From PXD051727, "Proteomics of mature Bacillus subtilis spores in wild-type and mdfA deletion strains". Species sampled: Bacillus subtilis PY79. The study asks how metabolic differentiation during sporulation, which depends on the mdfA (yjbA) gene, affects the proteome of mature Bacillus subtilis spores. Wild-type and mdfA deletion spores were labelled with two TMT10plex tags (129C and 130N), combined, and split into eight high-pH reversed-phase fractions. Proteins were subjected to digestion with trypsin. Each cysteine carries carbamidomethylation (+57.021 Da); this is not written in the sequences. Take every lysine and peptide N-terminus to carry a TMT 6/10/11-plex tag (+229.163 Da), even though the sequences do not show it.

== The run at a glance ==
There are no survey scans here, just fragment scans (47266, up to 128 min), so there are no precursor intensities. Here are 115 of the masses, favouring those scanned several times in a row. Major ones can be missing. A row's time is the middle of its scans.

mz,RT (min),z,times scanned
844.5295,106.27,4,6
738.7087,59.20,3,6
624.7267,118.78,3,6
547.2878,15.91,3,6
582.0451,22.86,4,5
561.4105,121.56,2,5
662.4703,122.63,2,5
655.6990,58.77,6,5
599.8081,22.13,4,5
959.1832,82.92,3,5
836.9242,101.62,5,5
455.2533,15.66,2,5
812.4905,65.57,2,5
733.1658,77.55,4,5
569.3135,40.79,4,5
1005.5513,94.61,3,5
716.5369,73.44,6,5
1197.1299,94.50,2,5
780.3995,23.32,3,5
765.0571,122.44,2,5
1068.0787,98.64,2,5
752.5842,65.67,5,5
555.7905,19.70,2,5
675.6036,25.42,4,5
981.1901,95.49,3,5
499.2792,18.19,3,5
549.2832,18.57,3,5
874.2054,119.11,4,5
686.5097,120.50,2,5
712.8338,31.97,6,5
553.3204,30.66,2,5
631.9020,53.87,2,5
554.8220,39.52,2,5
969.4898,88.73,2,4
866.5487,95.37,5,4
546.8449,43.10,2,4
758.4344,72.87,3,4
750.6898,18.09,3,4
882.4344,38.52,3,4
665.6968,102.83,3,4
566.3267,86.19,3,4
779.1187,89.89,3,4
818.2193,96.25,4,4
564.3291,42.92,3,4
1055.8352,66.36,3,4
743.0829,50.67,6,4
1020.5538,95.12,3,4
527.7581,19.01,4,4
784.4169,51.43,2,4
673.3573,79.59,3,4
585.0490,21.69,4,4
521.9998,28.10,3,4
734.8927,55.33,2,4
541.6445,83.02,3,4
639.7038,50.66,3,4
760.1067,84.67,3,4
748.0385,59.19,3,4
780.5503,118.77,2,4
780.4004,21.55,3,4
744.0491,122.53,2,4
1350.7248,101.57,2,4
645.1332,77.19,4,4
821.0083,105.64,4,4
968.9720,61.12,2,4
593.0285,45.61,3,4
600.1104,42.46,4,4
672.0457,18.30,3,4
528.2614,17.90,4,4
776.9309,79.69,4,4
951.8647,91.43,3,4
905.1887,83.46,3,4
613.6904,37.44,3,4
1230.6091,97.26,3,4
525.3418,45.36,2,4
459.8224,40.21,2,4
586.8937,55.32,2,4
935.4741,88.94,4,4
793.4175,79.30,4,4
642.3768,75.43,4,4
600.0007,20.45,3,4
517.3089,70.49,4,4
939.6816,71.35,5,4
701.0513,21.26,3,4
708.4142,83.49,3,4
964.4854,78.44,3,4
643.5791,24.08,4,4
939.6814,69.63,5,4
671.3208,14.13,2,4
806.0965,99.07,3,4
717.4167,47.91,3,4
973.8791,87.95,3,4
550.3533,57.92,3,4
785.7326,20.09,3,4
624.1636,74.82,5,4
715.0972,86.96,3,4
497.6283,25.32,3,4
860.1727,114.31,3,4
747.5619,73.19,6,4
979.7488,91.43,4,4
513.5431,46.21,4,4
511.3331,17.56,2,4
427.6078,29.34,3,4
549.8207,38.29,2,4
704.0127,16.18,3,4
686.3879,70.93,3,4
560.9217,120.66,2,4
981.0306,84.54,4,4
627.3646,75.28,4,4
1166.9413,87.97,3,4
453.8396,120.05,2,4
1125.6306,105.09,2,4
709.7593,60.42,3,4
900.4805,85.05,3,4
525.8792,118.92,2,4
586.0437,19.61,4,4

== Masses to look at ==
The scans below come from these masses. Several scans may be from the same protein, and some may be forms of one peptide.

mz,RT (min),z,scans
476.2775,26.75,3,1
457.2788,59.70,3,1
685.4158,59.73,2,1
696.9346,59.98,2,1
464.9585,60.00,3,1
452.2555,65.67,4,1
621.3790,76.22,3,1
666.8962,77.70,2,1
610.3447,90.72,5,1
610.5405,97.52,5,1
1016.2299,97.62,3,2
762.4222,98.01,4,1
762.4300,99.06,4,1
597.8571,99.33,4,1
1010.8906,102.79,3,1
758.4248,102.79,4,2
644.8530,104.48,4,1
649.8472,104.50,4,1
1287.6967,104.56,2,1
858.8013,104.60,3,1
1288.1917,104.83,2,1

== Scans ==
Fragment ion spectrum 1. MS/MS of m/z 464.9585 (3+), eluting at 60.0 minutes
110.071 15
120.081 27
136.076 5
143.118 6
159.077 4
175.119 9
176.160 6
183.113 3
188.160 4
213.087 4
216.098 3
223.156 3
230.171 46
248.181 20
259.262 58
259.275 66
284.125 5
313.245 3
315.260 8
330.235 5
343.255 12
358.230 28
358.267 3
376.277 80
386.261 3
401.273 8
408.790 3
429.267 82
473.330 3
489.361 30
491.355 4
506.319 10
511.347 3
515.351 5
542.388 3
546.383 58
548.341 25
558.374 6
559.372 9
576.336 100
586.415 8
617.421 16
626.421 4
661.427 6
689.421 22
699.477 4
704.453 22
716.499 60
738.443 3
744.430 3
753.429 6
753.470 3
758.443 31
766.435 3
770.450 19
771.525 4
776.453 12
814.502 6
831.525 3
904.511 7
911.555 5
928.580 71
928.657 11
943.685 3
Candidate: QAFISAGLK, high
Protein: Diaminopimelate decarboxylase (lysA, P23630)
Matched peaks:
376.28	y1
489.36	y2
546.38	y3
617.42	y4
704.45	y5
358.23	b1
429.27	b2
576.34	b3
689.42	b4
776.45	b5
904.51	b7
358.27	y1-H2O
758.44	b5-H2O
330.24	a1
401.27	a2
548.34	a3
661.43	a4
159.08	SA internal
216.10	SAG internal
120.08	immonium F
230.17	tag ion

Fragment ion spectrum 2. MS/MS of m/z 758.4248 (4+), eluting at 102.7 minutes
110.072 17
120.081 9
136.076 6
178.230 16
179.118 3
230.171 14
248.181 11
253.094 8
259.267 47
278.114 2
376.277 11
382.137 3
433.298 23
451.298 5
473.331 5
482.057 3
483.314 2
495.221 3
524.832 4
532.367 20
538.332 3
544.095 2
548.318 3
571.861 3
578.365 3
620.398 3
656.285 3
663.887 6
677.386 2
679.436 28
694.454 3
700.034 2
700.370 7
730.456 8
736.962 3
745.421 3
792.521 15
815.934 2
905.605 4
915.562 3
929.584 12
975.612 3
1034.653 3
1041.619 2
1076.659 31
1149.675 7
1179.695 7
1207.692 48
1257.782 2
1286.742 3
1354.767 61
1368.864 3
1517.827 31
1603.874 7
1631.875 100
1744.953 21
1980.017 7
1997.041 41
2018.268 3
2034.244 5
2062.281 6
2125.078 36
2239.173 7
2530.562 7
Candidate: DKGGIFMFYNIHDELLFVGK, high
Protein: Uncharacterized protein YurQ (yurQ, O32158)
Matched peaks:
376.28	y1
433.30	y2
532.37	y3
679.44	y4
792.52	y5
905.61	y6
1034.65	y7
1149.68	y8
1286.74	y9
929.58	b5
1076.66	b6
1207.69	b7
1354.77	b8
1517.83	b9
1631.88	b10
1744.95	b11
1997.04	b13
2239.17	b15
1980.02	b13-NH3
1179.70	a7
1603.87	a10
253.09	HD internal
278.11	YN internal
382.14	HDE internal
495.22	IHDE internal
110.07	immonium H
120.08	immonium F
136.08	immonium Y
230.17	tag ion

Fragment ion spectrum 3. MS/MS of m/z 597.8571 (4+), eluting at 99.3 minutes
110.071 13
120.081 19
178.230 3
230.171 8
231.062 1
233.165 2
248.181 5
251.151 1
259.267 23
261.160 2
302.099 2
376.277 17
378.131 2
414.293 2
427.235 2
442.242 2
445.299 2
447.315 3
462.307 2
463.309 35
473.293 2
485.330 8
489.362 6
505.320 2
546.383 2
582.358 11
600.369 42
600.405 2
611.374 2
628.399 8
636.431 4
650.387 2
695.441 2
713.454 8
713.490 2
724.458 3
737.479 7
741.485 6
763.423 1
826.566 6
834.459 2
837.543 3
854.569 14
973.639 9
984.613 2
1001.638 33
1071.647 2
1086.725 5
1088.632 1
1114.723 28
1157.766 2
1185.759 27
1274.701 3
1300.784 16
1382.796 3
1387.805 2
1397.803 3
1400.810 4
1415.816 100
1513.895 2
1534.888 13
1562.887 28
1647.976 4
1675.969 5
Candidate: RLELLFLAN(+0.98)DFLIHSK, high
Protein: Uncharacterized protein YgxA (ygxA, Q04385)
Matched peaks:
376.28	y1
463.31	y2
600.37	y3
713.45	y4
1088.63	y7
1274.70	y9
628.40	b3
741.49	b4
854.57	b5
1001.64	b6
1114.72	b7
1185.76	b8
1300.78	b9
1415.82	b10
1562.89	b11
1675.97	b12
445.30	y2-H2O
582.36	y3-H2O
695.44	y4-H2O
611.37	b3-NH3
724.46	b4-NH3
837.54	b5-NH3
984.61	b6-NH3
1397.80	b10-H2O
600.41	a3
713.49	a4
973.64	a6
1086.73	a7
1157.77	a8
1534.89	a11
1647.98	a12
231.06	N(+0.98)D internal
233.17	LF-CO internal
251.15	IH internal
261.16	LF internal
302.10	AN(+0.98)D internal
378.13	N(+0.98)DF internal
110.07	immonium H
120.08	immonium F
230.17	tag ion

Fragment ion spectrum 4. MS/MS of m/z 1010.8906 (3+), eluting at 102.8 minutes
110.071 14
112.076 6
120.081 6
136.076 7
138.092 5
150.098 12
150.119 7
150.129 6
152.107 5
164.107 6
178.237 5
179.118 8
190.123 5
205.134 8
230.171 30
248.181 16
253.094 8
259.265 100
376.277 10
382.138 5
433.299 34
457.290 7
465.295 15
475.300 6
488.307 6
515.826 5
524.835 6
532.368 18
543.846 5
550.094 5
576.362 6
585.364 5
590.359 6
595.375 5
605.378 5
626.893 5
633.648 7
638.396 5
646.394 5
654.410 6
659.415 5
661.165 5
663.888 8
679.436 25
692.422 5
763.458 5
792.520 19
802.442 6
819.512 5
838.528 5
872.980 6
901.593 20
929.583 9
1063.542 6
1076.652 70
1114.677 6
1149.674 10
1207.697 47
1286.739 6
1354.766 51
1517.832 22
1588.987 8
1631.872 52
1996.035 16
Same neutral mass as scan 2, at another charge and at about the same time. The peaks in common include that scan's b10, y1, y2, y3, y4, y5, y8 and y9.
Candidate: DKGGIFMFYNIHDELLFVGK, high
Protein: Uncharacterized protein YurQ (yurQ, O32158)
Matched peaks:
376.28	y1
433.30	y2
532.37	y3
679.44	y4
792.52	y5
1149.67	y8
1286.74	y9
929.58	b5
465.30	b5 2+
1076.65	b6
1207.70	b7
1354.77	b8
1517.83	b9
1631.87	b10
872.98	b11 2+
1063.54	b14 2+
901.59	a5
253.09	HD internal
382.14	HDE internal
110.07	immonium H
120.08	immonium F
136.08	immonium Y
230.17	tag ion

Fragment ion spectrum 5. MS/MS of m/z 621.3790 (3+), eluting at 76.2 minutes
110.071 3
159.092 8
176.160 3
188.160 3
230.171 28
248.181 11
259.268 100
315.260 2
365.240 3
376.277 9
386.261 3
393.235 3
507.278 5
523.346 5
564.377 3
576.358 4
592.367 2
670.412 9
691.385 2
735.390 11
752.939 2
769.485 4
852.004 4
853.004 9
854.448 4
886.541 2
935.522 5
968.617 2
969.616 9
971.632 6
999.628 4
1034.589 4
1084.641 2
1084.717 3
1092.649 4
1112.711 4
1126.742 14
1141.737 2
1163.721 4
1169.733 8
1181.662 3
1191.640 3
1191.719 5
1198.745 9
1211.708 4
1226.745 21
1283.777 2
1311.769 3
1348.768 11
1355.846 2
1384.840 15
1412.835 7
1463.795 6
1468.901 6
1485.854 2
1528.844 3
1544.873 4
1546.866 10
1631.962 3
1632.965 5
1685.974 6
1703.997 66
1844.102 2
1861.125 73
Candidate: YNIDKVFFK as its M+1 isotope, fairly high
Protein: Uncharacterized protein YurQ (yurQ, O32158)
Matched peaks:
376.28	y1
523.35	y2
670.41	y3
769.49	y4
1126.74	y5
1468.90	y8
393.24	b1
507.28	b2
735.39	b4
1092.65	b5
1191.72	b6
1485.85	b8
365.24	a1
592.37	a3
1163.72	a6
1861.13	precursor
230.17	tag ion

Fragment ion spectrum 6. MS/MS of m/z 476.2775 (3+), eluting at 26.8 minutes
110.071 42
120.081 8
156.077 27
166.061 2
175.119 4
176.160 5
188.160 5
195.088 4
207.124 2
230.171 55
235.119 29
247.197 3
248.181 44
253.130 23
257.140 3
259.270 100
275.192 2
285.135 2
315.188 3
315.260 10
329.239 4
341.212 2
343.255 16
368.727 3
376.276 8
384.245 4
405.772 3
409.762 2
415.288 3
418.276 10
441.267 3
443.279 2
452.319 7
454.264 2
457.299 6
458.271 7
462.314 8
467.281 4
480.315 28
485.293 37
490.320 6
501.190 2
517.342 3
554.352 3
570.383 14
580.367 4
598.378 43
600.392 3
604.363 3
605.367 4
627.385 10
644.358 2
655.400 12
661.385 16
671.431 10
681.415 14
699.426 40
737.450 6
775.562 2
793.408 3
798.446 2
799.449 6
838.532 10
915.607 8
Candidate: IHFHGNNK as its M+2 isotope, high
Protein: Diaminopimelate decarboxylase (lysA, P23630)
Matched peaks:
376.28	y1
490.32	y2
604.36	y3
661.39	y4
798.45	y5
343.26	b1
480.32	b2
627.39	b3
644.36	y4-NH3
315.26	a1
452.32	a2
110.07	immonium H
120.08	immonium F
230.17	tag ion
605.37	y3 13C
799.45	y5 13C

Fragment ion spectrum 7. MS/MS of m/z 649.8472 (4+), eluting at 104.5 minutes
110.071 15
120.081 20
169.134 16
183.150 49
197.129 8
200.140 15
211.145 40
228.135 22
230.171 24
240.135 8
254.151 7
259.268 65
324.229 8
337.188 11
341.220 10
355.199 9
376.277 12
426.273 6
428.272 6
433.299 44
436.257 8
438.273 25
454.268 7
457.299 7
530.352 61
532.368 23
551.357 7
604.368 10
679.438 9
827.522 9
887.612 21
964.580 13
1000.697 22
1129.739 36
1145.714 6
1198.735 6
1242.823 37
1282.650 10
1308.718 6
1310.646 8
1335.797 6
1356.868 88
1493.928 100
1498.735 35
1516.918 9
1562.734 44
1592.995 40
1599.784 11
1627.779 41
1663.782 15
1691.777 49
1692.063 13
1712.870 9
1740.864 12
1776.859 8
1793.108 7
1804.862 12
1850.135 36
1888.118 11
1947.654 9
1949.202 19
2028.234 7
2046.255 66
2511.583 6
Against scan 4, this peptide measures about 434.29 Da lighter. Recurring here: scan 4's y1, y2, y3 and y4.
Candidate: GGIFM(+15.99)FYNIHDELLFVGK with a sodium ion in place of a proton (+21.982 Da) (unlocalised), fairly high
Protein: Uncharacterized protein YurQ (yurQ, O32158)
Matched peaks:
376.28	y1
433.30	y2
532.37	y3
679.44	y4
1308.72	y9
457.30	b3
604.37	b4
1562.73	b11
1691.78	b12
1804.86	b13
1498.74	b11-CH4SO
1627.78	b12-CH4SO
1740.86	b13-CH4SO
1663.78	a12
1776.86	a13
110.07	immonium H
120.08	immonium F
230.17	tag ion

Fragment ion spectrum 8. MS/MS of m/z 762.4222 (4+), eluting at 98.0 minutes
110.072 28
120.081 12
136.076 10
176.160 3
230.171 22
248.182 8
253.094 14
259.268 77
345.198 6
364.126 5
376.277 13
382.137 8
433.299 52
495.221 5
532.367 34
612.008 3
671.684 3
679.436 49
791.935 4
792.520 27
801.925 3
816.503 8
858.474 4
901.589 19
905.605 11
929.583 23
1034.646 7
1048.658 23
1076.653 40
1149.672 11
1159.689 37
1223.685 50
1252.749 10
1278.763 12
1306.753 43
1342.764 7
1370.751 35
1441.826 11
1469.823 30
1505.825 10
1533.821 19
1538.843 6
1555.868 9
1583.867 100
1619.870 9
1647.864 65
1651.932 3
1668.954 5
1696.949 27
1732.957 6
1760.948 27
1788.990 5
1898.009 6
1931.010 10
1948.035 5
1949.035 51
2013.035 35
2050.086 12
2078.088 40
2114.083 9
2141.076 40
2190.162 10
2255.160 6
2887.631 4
Against scan 2, the neutral mass is about 15.99 Da heavier. Recurring here: scan 2's y1, y2, y3, y4, y5, y6, y7 and y8. Shifted by that mass: scan 2's b7 to 1223.69, b8 to 1370.75, b9 to 1533.82, b10 to 1647.86, b11 to 1760.95.
Candidate: DKGGIFM(+15.99)FYNIHDELLFVGK, high
Protein: Uncharacterized protein YurQ (yurQ, O32158)
Matched peaks:
376.28	y1
433.30	y2
532.37	y3
679.44	y4
792.52	y5
905.61	y6
1034.65	y7
1149.67	y8
345.20	b1
816.50	b4
929.58	b5
1076.65	b6
1223.69	b7
1370.75	b8
1533.82	b9
1647.86	b10
1760.95	b11
1898.01	b12
2013.04	b13
671.68	b13 3+
2255.16	b15
1159.69	b7-CH4SO
1306.75	b8-CH4SO
1469.82	b9-CH4SO
1583.87	b10-CH4SO
1696.95	b11-CH4SO
1949.04	b13-CH4SO
2078.09	b14-CH4SO
901.59	a5
1048.66	a6
1342.76	a8
1505.83	a9
1619.87	a10
1732.96	a11
253.09	HD internal
364.13	HDE-H2O internal
382.14	HDE internal
495.22	IHDE internal
110.07	immonium H
120.08	immonium F
136.08	immonium Y
230.17	tag ion

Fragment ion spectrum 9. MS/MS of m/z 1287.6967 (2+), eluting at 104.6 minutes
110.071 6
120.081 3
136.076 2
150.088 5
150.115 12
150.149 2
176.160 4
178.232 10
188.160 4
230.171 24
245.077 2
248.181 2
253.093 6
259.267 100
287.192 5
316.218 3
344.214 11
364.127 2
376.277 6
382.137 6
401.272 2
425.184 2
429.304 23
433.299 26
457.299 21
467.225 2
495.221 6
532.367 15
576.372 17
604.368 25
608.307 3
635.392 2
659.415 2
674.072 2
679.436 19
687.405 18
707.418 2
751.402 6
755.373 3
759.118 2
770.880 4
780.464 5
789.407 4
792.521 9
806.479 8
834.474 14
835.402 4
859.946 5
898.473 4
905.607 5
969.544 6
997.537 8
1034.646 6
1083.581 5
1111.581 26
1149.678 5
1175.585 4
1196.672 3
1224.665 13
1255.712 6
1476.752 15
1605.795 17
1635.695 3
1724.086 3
Relative to scan 7, the neutral mass is about 21.98 Da lighter. Shared peaks include scan 7's b3, b4, y1, y2, y3 and y4.
Candidate: GGIFM(+15.99)FYNIHDELLFVGK, high
Protein: Uncharacterized protein YurQ (yurQ, O32158)
Matched peaks:
376.28	y1
433.30	y2
532.37	y3
679.44	y4
792.52	y5
905.61	y6
1034.65	y7
1149.68	y8
287.19	b1
344.21	b2
457.30	b3
604.37	b4
751.40	b5
898.47	b6
1175.59	b8
770.88	b11 2+
835.40	b12 2+
687.41	b5-CH4SO
834.47	b6-CH4SO
997.54	b7-CH4SO
1111.58	b8-CH4SO
1224.67	b9-CH4SO
1476.75	b11-CH4SO
1605.80	b12-CH4SO
316.22	a2
429.30	a3
576.37	a4
364.13	HDE-H2O internal
382.14	HDE internal
425.18	FYN internal
495.22	IHDE internal
110.07	immonium H
120.08	immonium F
136.08	immonium Y
230.17	tag ion

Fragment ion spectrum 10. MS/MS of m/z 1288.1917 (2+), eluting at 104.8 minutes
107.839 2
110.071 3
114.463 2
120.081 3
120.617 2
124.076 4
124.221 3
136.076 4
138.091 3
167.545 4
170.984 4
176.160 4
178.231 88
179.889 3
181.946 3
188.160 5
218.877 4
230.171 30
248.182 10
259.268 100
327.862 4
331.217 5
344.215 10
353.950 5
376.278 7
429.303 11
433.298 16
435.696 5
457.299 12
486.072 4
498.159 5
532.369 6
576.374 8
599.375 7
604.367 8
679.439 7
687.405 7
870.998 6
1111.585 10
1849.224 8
Candidate: GGIFM(+15.99)FYNIHDELLFVGK as its M+1 isotope, medium; alternatively GGIFM(+15.99)FYN(+0.98)IHDELLFVGK, very low
Protein: Uncharacterized protein YurQ (yurQ, O32158)
Matched peaks (best match):
376.28	y1
433.30	y2
532.37	y3
679.44	y4
344.22	b2
457.30	b3
604.37	b4
687.41	b5-CH4SO
1111.59	b8-CH4SO
429.30	a3
576.37	a4
110.07	immonium H
120.08	immonium F
136.08	immonium Y
230.17	tag ion

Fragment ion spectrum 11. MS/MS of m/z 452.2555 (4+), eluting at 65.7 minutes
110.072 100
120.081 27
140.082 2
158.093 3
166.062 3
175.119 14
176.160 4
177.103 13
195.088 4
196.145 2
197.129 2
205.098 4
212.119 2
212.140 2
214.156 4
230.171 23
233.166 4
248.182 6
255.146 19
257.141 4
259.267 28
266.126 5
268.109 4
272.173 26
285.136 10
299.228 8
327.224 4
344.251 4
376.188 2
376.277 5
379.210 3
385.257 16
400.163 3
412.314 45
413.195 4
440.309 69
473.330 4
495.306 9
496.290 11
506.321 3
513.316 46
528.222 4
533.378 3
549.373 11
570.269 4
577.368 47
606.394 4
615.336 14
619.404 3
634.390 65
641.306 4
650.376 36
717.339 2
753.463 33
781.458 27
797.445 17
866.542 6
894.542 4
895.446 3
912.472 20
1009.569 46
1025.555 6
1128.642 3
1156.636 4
Candidate: PIHGFIDFHQIPR, high
Protein: Uncharacterized protein YurQ (yurQ, O32158)
Matched peaks:
175.12	y1
272.17	y2
385.26	y3
513.32	y4
650.38	y5
797.45	y6
912.47	y7
1025.56	y8
327.22	b1
440.31	b2
577.37	b3
634.39	b4
781.46	b5
894.54	b6
1009.57	b7
1156.64	b8
158.09	y1-NH3
255.15	y2-NH3
495.31	y4-H2O
496.29	y4-NH3
895.45	y7-NH3
299.23	a1
412.31	a2
549.37	a3
606.39	a4
753.46	a5
866.54	a6
1128.64	a8
177.10	GF-CO internal
195.09	HG internal
205.10	GF internal
257.14	FH-CO internal
266.13	HQ internal
285.14	FH internal
376.19	FID internal
379.21	HQI internal
400.16	DFH internal
413.20	FHQ internal
528.22	DFHQ internal
110.07	immonium H
120.08	immonium F
230.17	tag ion

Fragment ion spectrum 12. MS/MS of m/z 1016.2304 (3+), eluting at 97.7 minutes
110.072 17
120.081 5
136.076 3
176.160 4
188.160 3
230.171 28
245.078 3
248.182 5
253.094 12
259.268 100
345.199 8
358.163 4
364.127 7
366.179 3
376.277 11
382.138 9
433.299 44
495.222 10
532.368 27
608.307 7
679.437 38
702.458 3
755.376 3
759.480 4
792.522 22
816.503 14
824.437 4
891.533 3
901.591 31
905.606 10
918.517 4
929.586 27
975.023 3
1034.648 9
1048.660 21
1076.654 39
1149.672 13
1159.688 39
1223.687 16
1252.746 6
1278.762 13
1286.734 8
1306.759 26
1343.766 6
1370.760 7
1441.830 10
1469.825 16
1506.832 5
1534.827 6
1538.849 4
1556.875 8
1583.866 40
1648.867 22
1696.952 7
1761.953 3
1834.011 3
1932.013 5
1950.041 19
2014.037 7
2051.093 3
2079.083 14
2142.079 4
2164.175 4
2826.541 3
Same neutral mass as scan 8, in a different charge state and at about the same time. The peaks in common include that scan's y1, y2, y3, y4, y5, y6, y7 and y8.
Candidate: DKGGIFM(+15.99)FYNIHDELLFVGK, high
Protein: Uncharacterized protein YurQ (yurQ, O32158)
Matched peaks:
376.28	y1
433.30	y2
532.37	y3
679.44	y4
792.52	y5
905.61	y6
1034.65	y7
1149.67	y8
1286.73	y9
345.20	b1
702.46	b2
759.48	b3
816.50	b4
929.59	b5
1076.65	b6
1223.69	b7
1370.76	b8
824.44	b10 2+
2142.08	b14
1159.69	b7-CH4SO
1306.76	b8-CH4SO
1469.83	b9-CH4SO
1583.87	b10-CH4SO
1696.95	b11-CH4SO
1834.01	b12-CH4SO
901.59	a5
1048.66	a6
358.16	DEL internal
364.13	HDE-H2O internal
366.18	IHD internal
382.14	HDE internal
495.22	IHDE internal
110.07	immonium H
120.08	immonium F
136.08	immonium Y
230.17	tag ion

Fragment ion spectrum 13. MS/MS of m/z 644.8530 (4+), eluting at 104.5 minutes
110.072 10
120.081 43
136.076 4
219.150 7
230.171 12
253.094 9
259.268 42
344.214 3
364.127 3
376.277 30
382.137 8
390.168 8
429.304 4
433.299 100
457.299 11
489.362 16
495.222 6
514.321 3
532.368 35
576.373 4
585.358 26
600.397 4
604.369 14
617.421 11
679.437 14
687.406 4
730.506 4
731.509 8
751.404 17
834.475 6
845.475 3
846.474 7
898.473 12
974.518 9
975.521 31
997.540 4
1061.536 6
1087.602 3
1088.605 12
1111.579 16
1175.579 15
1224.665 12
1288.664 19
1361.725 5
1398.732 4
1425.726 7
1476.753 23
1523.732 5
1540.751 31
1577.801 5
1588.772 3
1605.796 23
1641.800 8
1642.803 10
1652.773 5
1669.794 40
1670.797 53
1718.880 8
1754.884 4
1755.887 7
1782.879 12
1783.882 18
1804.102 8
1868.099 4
Candidate: GGIFM(+15.99)FYNIHDELLFVGK as its M+2 isotope, high
Protein: Uncharacterized protein YurQ (yurQ, O32158)
Matched peaks:
376.28	y1
433.30	y2
532.37	y3
679.44	y4
344.21	b2
457.30	b3
604.37	b4
751.40	b5
898.47	b6
1061.54	b7
1175.58	b8
1288.66	b9
1425.73	b10
1540.75	b11
1669.79	b12
1782.88	b13
687.41	b5-CH4SO
834.48	b6-CH4SO
997.54	b7-CH4SO
1111.58	b8-CH4SO
1224.67	b9-CH4SO
1361.73	b10-CH4SO
1476.75	b11-CH4SO
1523.73	b11-NH3
1605.80	b12-CH4SO
1652.77	b12-NH3
1718.88	b13-CH4SO
429.30	a3
576.37	a4
1641.80	a12
1754.88	a13
253.09	HD internal
364.13	HDE-H2O internal
382.14	HDE internal
495.22	IHDE internal
110.07	immonium H
120.08	immonium F
136.08	immonium Y
230.17	tag ion
1642.80	a12 13C
1670.80	b12 13C
1755.89	a13 13C
1783.88	b13 13C

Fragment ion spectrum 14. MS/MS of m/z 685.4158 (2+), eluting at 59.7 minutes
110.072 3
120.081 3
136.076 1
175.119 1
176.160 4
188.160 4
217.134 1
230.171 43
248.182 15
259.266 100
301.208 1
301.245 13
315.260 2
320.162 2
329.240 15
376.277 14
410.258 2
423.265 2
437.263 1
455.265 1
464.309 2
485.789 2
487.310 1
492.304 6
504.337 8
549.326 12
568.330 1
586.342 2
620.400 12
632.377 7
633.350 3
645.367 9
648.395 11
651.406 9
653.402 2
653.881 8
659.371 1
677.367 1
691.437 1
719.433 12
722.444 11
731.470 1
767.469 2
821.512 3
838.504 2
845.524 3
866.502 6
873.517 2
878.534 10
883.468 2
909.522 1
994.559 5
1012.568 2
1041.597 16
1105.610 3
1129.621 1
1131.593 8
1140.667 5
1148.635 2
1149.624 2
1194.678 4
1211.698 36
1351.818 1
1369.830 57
Candidate: VYGVAFQK, high
Protein: Threonine--tRNA ligase 2 (thrZ, P18256)
Matched peaks:
376.28	y1
504.34	y2
651.41	y3
722.44	y4
821.51	y5
878.53	y6
1041.60	y7
329.24	b1
492.30	b2
549.33	b3
648.40	b4
719.43	b5
866.50	b6
994.56	b7
487.31	y2-NH3
301.25	a1
464.31	a2
620.40	a4
691.44	a5
838.50	a6
1369.83	precursor
320.16	YGV internal
120.08	immonium F
136.08	immonium Y
230.17	tag ion

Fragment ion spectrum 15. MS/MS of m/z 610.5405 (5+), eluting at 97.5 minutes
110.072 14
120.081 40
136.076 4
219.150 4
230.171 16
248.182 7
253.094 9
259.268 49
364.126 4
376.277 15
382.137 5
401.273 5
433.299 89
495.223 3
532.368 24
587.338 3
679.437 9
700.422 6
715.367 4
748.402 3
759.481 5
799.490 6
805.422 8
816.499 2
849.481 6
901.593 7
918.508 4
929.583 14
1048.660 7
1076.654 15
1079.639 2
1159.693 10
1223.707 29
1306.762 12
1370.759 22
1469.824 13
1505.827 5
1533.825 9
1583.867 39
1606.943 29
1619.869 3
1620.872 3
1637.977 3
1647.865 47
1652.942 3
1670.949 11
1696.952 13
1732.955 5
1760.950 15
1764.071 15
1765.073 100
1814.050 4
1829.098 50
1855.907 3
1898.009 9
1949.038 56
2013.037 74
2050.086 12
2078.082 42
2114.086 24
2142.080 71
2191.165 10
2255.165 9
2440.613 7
Candidate: DKGGIFM(+15.99)FYNIHDELLFVGK as its M+2 isotope, high
Protein: Uncharacterized protein YurQ (yurQ, O32158)
Matched peaks:
376.28	y1
433.30	y2
532.37	y3
679.44	y4
759.48	b3
816.50	b4
929.58	b5
1076.65	b6
1370.76	b8
1533.83	b9
1647.87	b10
1760.95	b11
1898.01	b12
2013.04	b13
2142.08	b14
2255.17	b15
1159.69	b7-CH4SO
1306.76	b8-CH4SO
1469.82	b9-CH4SO
1583.87	b10-CH4SO
1696.95	b11-CH4SO
1949.04	b13-CH4SO
2078.08	b14-CH4SO
2191.17	b15-CH4SO
901.59	a5
1048.66	a6
1505.83	a9
1619.87	a10
1732.96	a11
2114.09	a14
253.09	HD internal
364.13	HDE-H2O internal
382.14	HDE internal
495.22	IHDE internal
110.07	immonium H
120.08	immonium F
136.08	immonium Y
230.17	tag ion
1620.87	a10 13C

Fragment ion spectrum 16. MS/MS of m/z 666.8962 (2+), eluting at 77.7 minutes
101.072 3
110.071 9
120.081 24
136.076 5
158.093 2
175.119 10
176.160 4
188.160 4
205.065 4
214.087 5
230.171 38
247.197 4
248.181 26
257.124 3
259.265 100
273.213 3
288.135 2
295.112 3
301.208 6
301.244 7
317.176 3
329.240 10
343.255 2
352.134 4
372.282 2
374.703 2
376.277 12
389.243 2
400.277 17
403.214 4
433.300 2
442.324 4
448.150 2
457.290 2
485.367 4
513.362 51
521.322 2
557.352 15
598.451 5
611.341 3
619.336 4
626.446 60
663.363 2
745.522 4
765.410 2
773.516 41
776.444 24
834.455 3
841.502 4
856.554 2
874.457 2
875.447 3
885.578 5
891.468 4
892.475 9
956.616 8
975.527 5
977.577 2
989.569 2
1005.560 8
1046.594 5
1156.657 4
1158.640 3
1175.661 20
Candidate: VLN(+0.98)LGGGFGIR, medium
Protein: Diaminopimelate decarboxylase (lysA, P23630), if the peptide is right
Matched peaks:
175.12	y1
663.36	y7
776.44	y8
891.47	y9
329.24	b1
442.32	b2
557.35	b3
841.50	b7
158.09	y1-NH3
301.24	a1
120.08	immonium F
230.17	tag ion

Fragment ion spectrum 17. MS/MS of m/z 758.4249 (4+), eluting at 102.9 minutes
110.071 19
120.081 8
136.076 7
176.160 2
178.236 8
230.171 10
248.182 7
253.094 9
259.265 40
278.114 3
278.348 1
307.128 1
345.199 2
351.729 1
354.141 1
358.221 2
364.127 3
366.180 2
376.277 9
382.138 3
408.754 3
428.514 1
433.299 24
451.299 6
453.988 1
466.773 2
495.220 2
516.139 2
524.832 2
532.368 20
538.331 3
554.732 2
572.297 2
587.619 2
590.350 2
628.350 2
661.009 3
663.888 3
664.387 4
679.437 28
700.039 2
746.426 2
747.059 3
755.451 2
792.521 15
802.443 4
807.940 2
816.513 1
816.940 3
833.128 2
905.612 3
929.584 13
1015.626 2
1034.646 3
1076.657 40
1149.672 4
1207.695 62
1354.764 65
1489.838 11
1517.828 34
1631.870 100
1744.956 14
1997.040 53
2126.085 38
The same precursor as scan 2 and at about the same time. The peaks in common include that scan's y1, y2, y3, y4, y5, y6, y7 and y8.
Candidate: DKGGIFMFYNIHDELLFVGK, high
Protein: Uncharacterized protein YurQ (yurQ, O32158)
Matched peaks:
376.28	y1
433.30	y2
532.37	y3
679.44	y4
792.52	y5
905.61	y6
1034.65	y7
1149.67	y8
345.20	b1
351.73	b2 2+
408.75	b4 2+
929.58	b5
1076.66	b6
1207.70	b7
1354.76	b8
1517.83	b9
1631.87	b10
1744.96	b11
1997.04	b13
2126.09	b14
747.06	b15 3+
1489.84	a9
253.09	HD internal
278.11	YN internal
364.13	HDE-H2O internal
366.18	IHD internal
382.14	HDE internal
495.22	IHDE internal
110.07	immonium H
120.08	immonium F
136.08	immonium Y
230.17	tag ion

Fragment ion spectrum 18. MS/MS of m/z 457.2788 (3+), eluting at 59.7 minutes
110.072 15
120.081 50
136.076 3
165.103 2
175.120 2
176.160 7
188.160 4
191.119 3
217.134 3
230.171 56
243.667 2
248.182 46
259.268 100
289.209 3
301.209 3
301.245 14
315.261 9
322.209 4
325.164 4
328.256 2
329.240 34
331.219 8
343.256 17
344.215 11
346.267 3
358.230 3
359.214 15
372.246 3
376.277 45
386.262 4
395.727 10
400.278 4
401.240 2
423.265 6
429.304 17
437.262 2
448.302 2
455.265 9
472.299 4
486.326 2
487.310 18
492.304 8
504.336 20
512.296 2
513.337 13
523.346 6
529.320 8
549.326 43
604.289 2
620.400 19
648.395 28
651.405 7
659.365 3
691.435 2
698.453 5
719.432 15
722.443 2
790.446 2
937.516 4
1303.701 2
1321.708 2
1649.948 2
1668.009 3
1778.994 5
The same neutral mass as scan 14, at another charge and at about the same time. The peaks in common include that scan's b2, b3, b4, b5, y1, y2, y3 and y4.
Candidate: VYGVAFQK, high
Protein: Threonine--tRNA ligase 2 (thrZ, P18256)
Matched peaks:
376.28	y1
504.34	y2
651.41	y3
722.44	y4
329.24	b1
492.30	b2
549.33	b3
648.40	b4
719.43	b5
486.33	y2-H2O
487.31	y2-NH3
301.25	a1
620.40	a4
691.44	a5
120.08	immonium F
136.08	immonium Y
230.17	tag ion

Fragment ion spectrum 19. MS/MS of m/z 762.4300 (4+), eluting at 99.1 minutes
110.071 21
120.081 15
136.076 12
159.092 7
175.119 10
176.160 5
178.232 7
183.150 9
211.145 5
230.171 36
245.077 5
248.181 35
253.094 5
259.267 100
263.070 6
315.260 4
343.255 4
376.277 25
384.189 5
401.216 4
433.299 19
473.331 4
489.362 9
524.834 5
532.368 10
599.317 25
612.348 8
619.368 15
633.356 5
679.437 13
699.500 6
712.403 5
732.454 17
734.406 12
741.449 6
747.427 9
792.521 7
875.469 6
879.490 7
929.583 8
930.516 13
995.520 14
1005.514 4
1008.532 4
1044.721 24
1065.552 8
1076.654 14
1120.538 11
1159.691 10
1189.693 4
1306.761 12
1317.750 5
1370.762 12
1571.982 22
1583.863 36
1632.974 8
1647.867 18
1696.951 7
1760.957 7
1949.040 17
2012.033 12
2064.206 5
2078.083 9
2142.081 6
The same neutral mass as scan 12, in a different charge state. Shared peaks include that scan's b6, b8, b14, y1, y2, y3, y4 and y5.
Candidate: DKGGIFM(+15.99)FYNIHDELLFVGK, fairly high
Protein: Uncharacterized protein YurQ (yurQ, O32158)
Matched peaks:
376.28	y1
433.30	y2
532.37	y3
679.44	y4
792.52	y5
929.58	b5
1076.65	b6
612.35	b7 2+
1370.76	b8
1647.87	b10
1760.96	b11
2142.08	b14
1159.69	b7-CH4SO
1306.76	b8-CH4SO
1583.86	b10-CH4SO
1696.95	b11-CH4SO
1949.04	b13-CH4SO
2078.08	b14-CH4SO
110.07	immonium H
120.08	immonium F
136.08	immonium Y
230.17	tag ion

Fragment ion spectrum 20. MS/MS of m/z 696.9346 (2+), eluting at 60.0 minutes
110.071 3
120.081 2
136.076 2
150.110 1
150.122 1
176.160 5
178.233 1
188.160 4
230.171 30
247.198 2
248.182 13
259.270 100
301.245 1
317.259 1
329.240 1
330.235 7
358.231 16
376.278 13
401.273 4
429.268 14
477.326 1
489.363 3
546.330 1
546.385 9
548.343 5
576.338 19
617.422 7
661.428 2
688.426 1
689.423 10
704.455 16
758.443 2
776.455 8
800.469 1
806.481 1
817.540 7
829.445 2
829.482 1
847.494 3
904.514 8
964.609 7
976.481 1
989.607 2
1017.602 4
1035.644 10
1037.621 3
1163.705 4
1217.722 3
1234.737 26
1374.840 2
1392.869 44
Same neutral mass as scan 1, in a different charge state and at about the same time. The peaks in common include that scan's b4, b5, b7, y1, y2, y3, y4 and y5.
Candidate: QAFISAGLK, high
Protein: Diaminopimelate decarboxylase (lysA, P23630)
Matched peaks:
376.28	y1
489.36	y2
546.39	y3
617.42	y4
704.46	y5
817.54	y6
964.61	y7
1035.64	y8
358.23	b1
429.27	b2
576.34	b3
689.42	b4
776.46	b5
847.49	b6
904.51	b7
1017.60	b8
758.44	b5-H2O
829.48	b6-H2O
330.24	a1
401.27	a2
548.34	a3
661.43	a4
989.61	a8
688.43	precursor-NH3 2+
1392.87	precursor
120.08	immonium F
230.17	tag ion

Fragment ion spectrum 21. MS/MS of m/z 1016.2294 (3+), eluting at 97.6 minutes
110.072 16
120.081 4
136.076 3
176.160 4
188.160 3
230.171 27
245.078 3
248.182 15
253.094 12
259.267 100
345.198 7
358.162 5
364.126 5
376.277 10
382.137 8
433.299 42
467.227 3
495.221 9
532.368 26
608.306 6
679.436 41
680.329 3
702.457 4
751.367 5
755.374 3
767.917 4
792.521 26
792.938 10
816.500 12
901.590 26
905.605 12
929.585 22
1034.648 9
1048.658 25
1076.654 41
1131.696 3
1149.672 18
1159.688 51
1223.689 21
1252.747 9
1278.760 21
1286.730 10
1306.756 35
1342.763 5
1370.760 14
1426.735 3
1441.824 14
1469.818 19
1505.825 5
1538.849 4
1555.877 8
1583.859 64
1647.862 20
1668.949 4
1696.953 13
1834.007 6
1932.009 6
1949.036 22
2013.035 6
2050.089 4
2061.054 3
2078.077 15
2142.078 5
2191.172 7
The same precursor as scan 12 and at about the same time. Recurring here: scan 12's y2, y3, y4, y5, y6, y7, y8 and y9.
Candidate: DKGGIFM(+15.99)FYNIHDELLFVGK, high
Protein: Uncharacterized protein YurQ (yurQ, O32158)
Matched peaks:
376.28	y1
433.30	y2
532.37	y3
679.44	y4
792.52	y5
905.61	y6
1034.65	y7
1149.67	y8
1286.73	y9
345.20	b1
702.46	b2
816.50	b4
929.59	b5
1076.65	b6
1223.69	b7
1370.76	b8
1647.86	b10
2013.04	b13
2142.08	b14
1159.69	b7-CH4SO
1306.76	b8-CH4SO
1469.82	b9-CH4SO
1583.86	b10-CH4SO
1696.95	b11-CH4SO
1834.01	b12-CH4SO
1949.04	b13-CH4SO
2078.08	b14-CH4SO
2191.17	b15-CH4SO
901.59	a5
1048.66	a6
1342.76	a8
358.16	DEL internal
364.13	HDE-H2O internal
382.14	HDE internal
495.22	IHDE internal
110.07	immonium H
120.08	immonium F
136.08	immonium Y
230.17	tag ion

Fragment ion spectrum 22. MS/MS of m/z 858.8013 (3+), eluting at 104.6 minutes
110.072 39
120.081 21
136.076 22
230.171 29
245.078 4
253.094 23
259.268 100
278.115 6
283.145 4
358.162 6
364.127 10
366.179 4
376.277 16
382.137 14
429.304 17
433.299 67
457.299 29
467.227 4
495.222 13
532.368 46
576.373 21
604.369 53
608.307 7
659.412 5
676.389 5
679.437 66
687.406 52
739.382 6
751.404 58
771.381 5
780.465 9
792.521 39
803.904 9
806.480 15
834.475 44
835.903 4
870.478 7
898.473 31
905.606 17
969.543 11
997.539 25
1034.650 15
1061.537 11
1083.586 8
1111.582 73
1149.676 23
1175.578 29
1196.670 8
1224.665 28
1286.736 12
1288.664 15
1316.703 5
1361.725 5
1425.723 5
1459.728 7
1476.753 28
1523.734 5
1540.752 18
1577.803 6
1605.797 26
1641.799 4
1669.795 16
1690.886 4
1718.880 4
Same neutral mass as scan 9, at another charge and at about the same time. The peaks in common include that scan's y1, y2, y3, y4, y5, y6, y7 and y8.
Candidate: GGIFM(+15.99)FYNIHDELLFVGK, high
Protein: Uncharacterized protein YurQ (yurQ, O32158)
Matched peaks:
376.28	y1
433.30	y2
532.37	y3
679.44	y4
792.52	y5
905.61	y6
1034.65	y7
1149.68	y8
1286.74	y9
457.30	b3
604.37	b4
751.40	b5
898.47	b6
1061.54	b7
1175.58	b8
1288.66	b9
1425.72	b10
1540.75	b11
1669.80	b12
687.41	b5-CH4SO
834.48	b6-CH4SO
997.54	b7-CH4SO
1111.58	b8-CH4SO
1224.67	b9-CH4SO
1361.73	b10-CH4SO
1476.75	b11-CH4SO
1523.73	b11-NH3
1605.80	b12-CH4SO
1718.88	b13-CH4SO
429.30	a3
576.37	a4
870.48	a6
1641.80	a12
245.08	DE internal
253.09	HD internal
278.12	YN internal
358.16	DEL internal
364.13	HDE-H2O internal
366.18	IHD internal
382.14	HDE internal
495.22	IHDE internal
110.07	immonium H
120.08	immonium F
136.08	immonium Y
230.17	tag ion

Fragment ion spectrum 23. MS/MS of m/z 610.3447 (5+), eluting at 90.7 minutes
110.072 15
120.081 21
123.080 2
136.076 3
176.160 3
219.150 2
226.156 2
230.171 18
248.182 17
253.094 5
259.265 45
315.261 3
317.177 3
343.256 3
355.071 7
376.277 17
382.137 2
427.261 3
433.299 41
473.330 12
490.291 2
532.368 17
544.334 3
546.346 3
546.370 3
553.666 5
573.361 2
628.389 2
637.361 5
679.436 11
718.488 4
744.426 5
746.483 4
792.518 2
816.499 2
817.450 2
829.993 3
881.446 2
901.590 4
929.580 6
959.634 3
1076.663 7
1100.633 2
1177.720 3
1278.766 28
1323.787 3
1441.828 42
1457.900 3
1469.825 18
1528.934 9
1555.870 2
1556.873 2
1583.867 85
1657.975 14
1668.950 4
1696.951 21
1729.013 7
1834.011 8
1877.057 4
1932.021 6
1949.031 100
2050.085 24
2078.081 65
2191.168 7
Candidate: DKGGIFM(+15.99)FYNIHDELLFVGK as its M+1 isotope, fairly high
Protein: Uncharacterized protein YurQ (yurQ, O32158)
Matched peaks:
376.28	y1
433.30	y2
532.37	y3
679.44	y4
792.52	y5
816.50	b4
929.58	b5
1076.66	b6
1469.83	b9-CH4SO
1583.87	b10-CH4SO
1696.95	b11-CH4SO
1834.01	b12-CH4SO
1949.03	b13-CH4SO
2078.08	b14-CH4SO
2191.17	b15-CH4SO
901.59	a5
110.07	immonium H
120.08	immonium F
136.08	immonium Y
230.17	tag ion

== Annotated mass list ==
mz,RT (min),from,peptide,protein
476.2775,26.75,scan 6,IHFHGNNK as its M+2 isotope,lysA
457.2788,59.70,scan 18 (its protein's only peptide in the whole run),VYGVAFQK,thrZ (rests on one peptide)
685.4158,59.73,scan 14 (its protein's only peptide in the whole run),VYGVAFQK,thrZ (rests on one peptide)
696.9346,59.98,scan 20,QAFISAGLK,lysA
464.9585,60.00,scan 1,QAFISAGLK,lysA
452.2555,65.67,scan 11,PIHGFIDFHQIPR,yurQ
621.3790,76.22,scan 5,YNIDKVFFK as its M+1 isotope,yurQ
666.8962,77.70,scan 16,VLN(+0.98)LGGGFGIR (uncertain),"lysA, if the peptide is right"
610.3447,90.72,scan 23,DKGGIFM(+15.99)FYNIHDELLFVGK as its M+1 isotope,yurQ
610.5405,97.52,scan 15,DKGGIFM(+15.99)FYNIHDELLFVGK as its M+2 isotope,yurQ
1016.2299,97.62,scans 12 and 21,DKGGIFM(+15.99)FYNIHDELLFVGK,yurQ
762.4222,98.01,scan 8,DKGGIFM(+15.99)FYNIHDELLFVGK,yurQ
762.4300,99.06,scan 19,DKGGIFM(+15.99)FYNIHDELLFVGK,yurQ
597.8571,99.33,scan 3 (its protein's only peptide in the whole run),RLELLFLAN(+0.98)DFLIHSK,ygxA (rests on one peptide)
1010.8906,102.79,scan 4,DKGGIFMFYNIHDELLFVGK,yurQ
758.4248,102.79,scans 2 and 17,DKGGIFMFYNIHDELLFVGK,yurQ
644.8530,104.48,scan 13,GGIFM(+15.99)FYNIHDELLFVGK as its M+2 isotope,yurQ
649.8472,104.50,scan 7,GGIFM(+15.99)FYNIHDELLFVGK with a sodium ion in place of a proton (+21.982 Da) (unlocalised),yurQ
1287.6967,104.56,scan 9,GGIFM(+15.99)FYNIHDELLFVGK,yurQ
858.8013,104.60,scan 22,GGIFM(+15.99)FYNIHDELLFVGK,yurQ
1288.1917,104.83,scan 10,GGIFM(+15.99)FYNIHDELLFVGK as its M+1 isotope (uncertain),yurQ

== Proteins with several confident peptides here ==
- Scans 1, 6 and 20: 2 peptides of Diaminopimelate decarboxylase (lysA, P23630). These scans cover residues 50-58 and 105-112 of its 439 residues. Scan 16 may belong here too.
- Scans 2, 4, 5, 7, 8, 9, 10, 11, 12, 13, 15, 17, 19, 21, 22 and 23: 4 peptides of Uncharacterized protein YurQ (yurQ, O32158). These scans cover residues 29-61 and 116-124 of its 124 residues.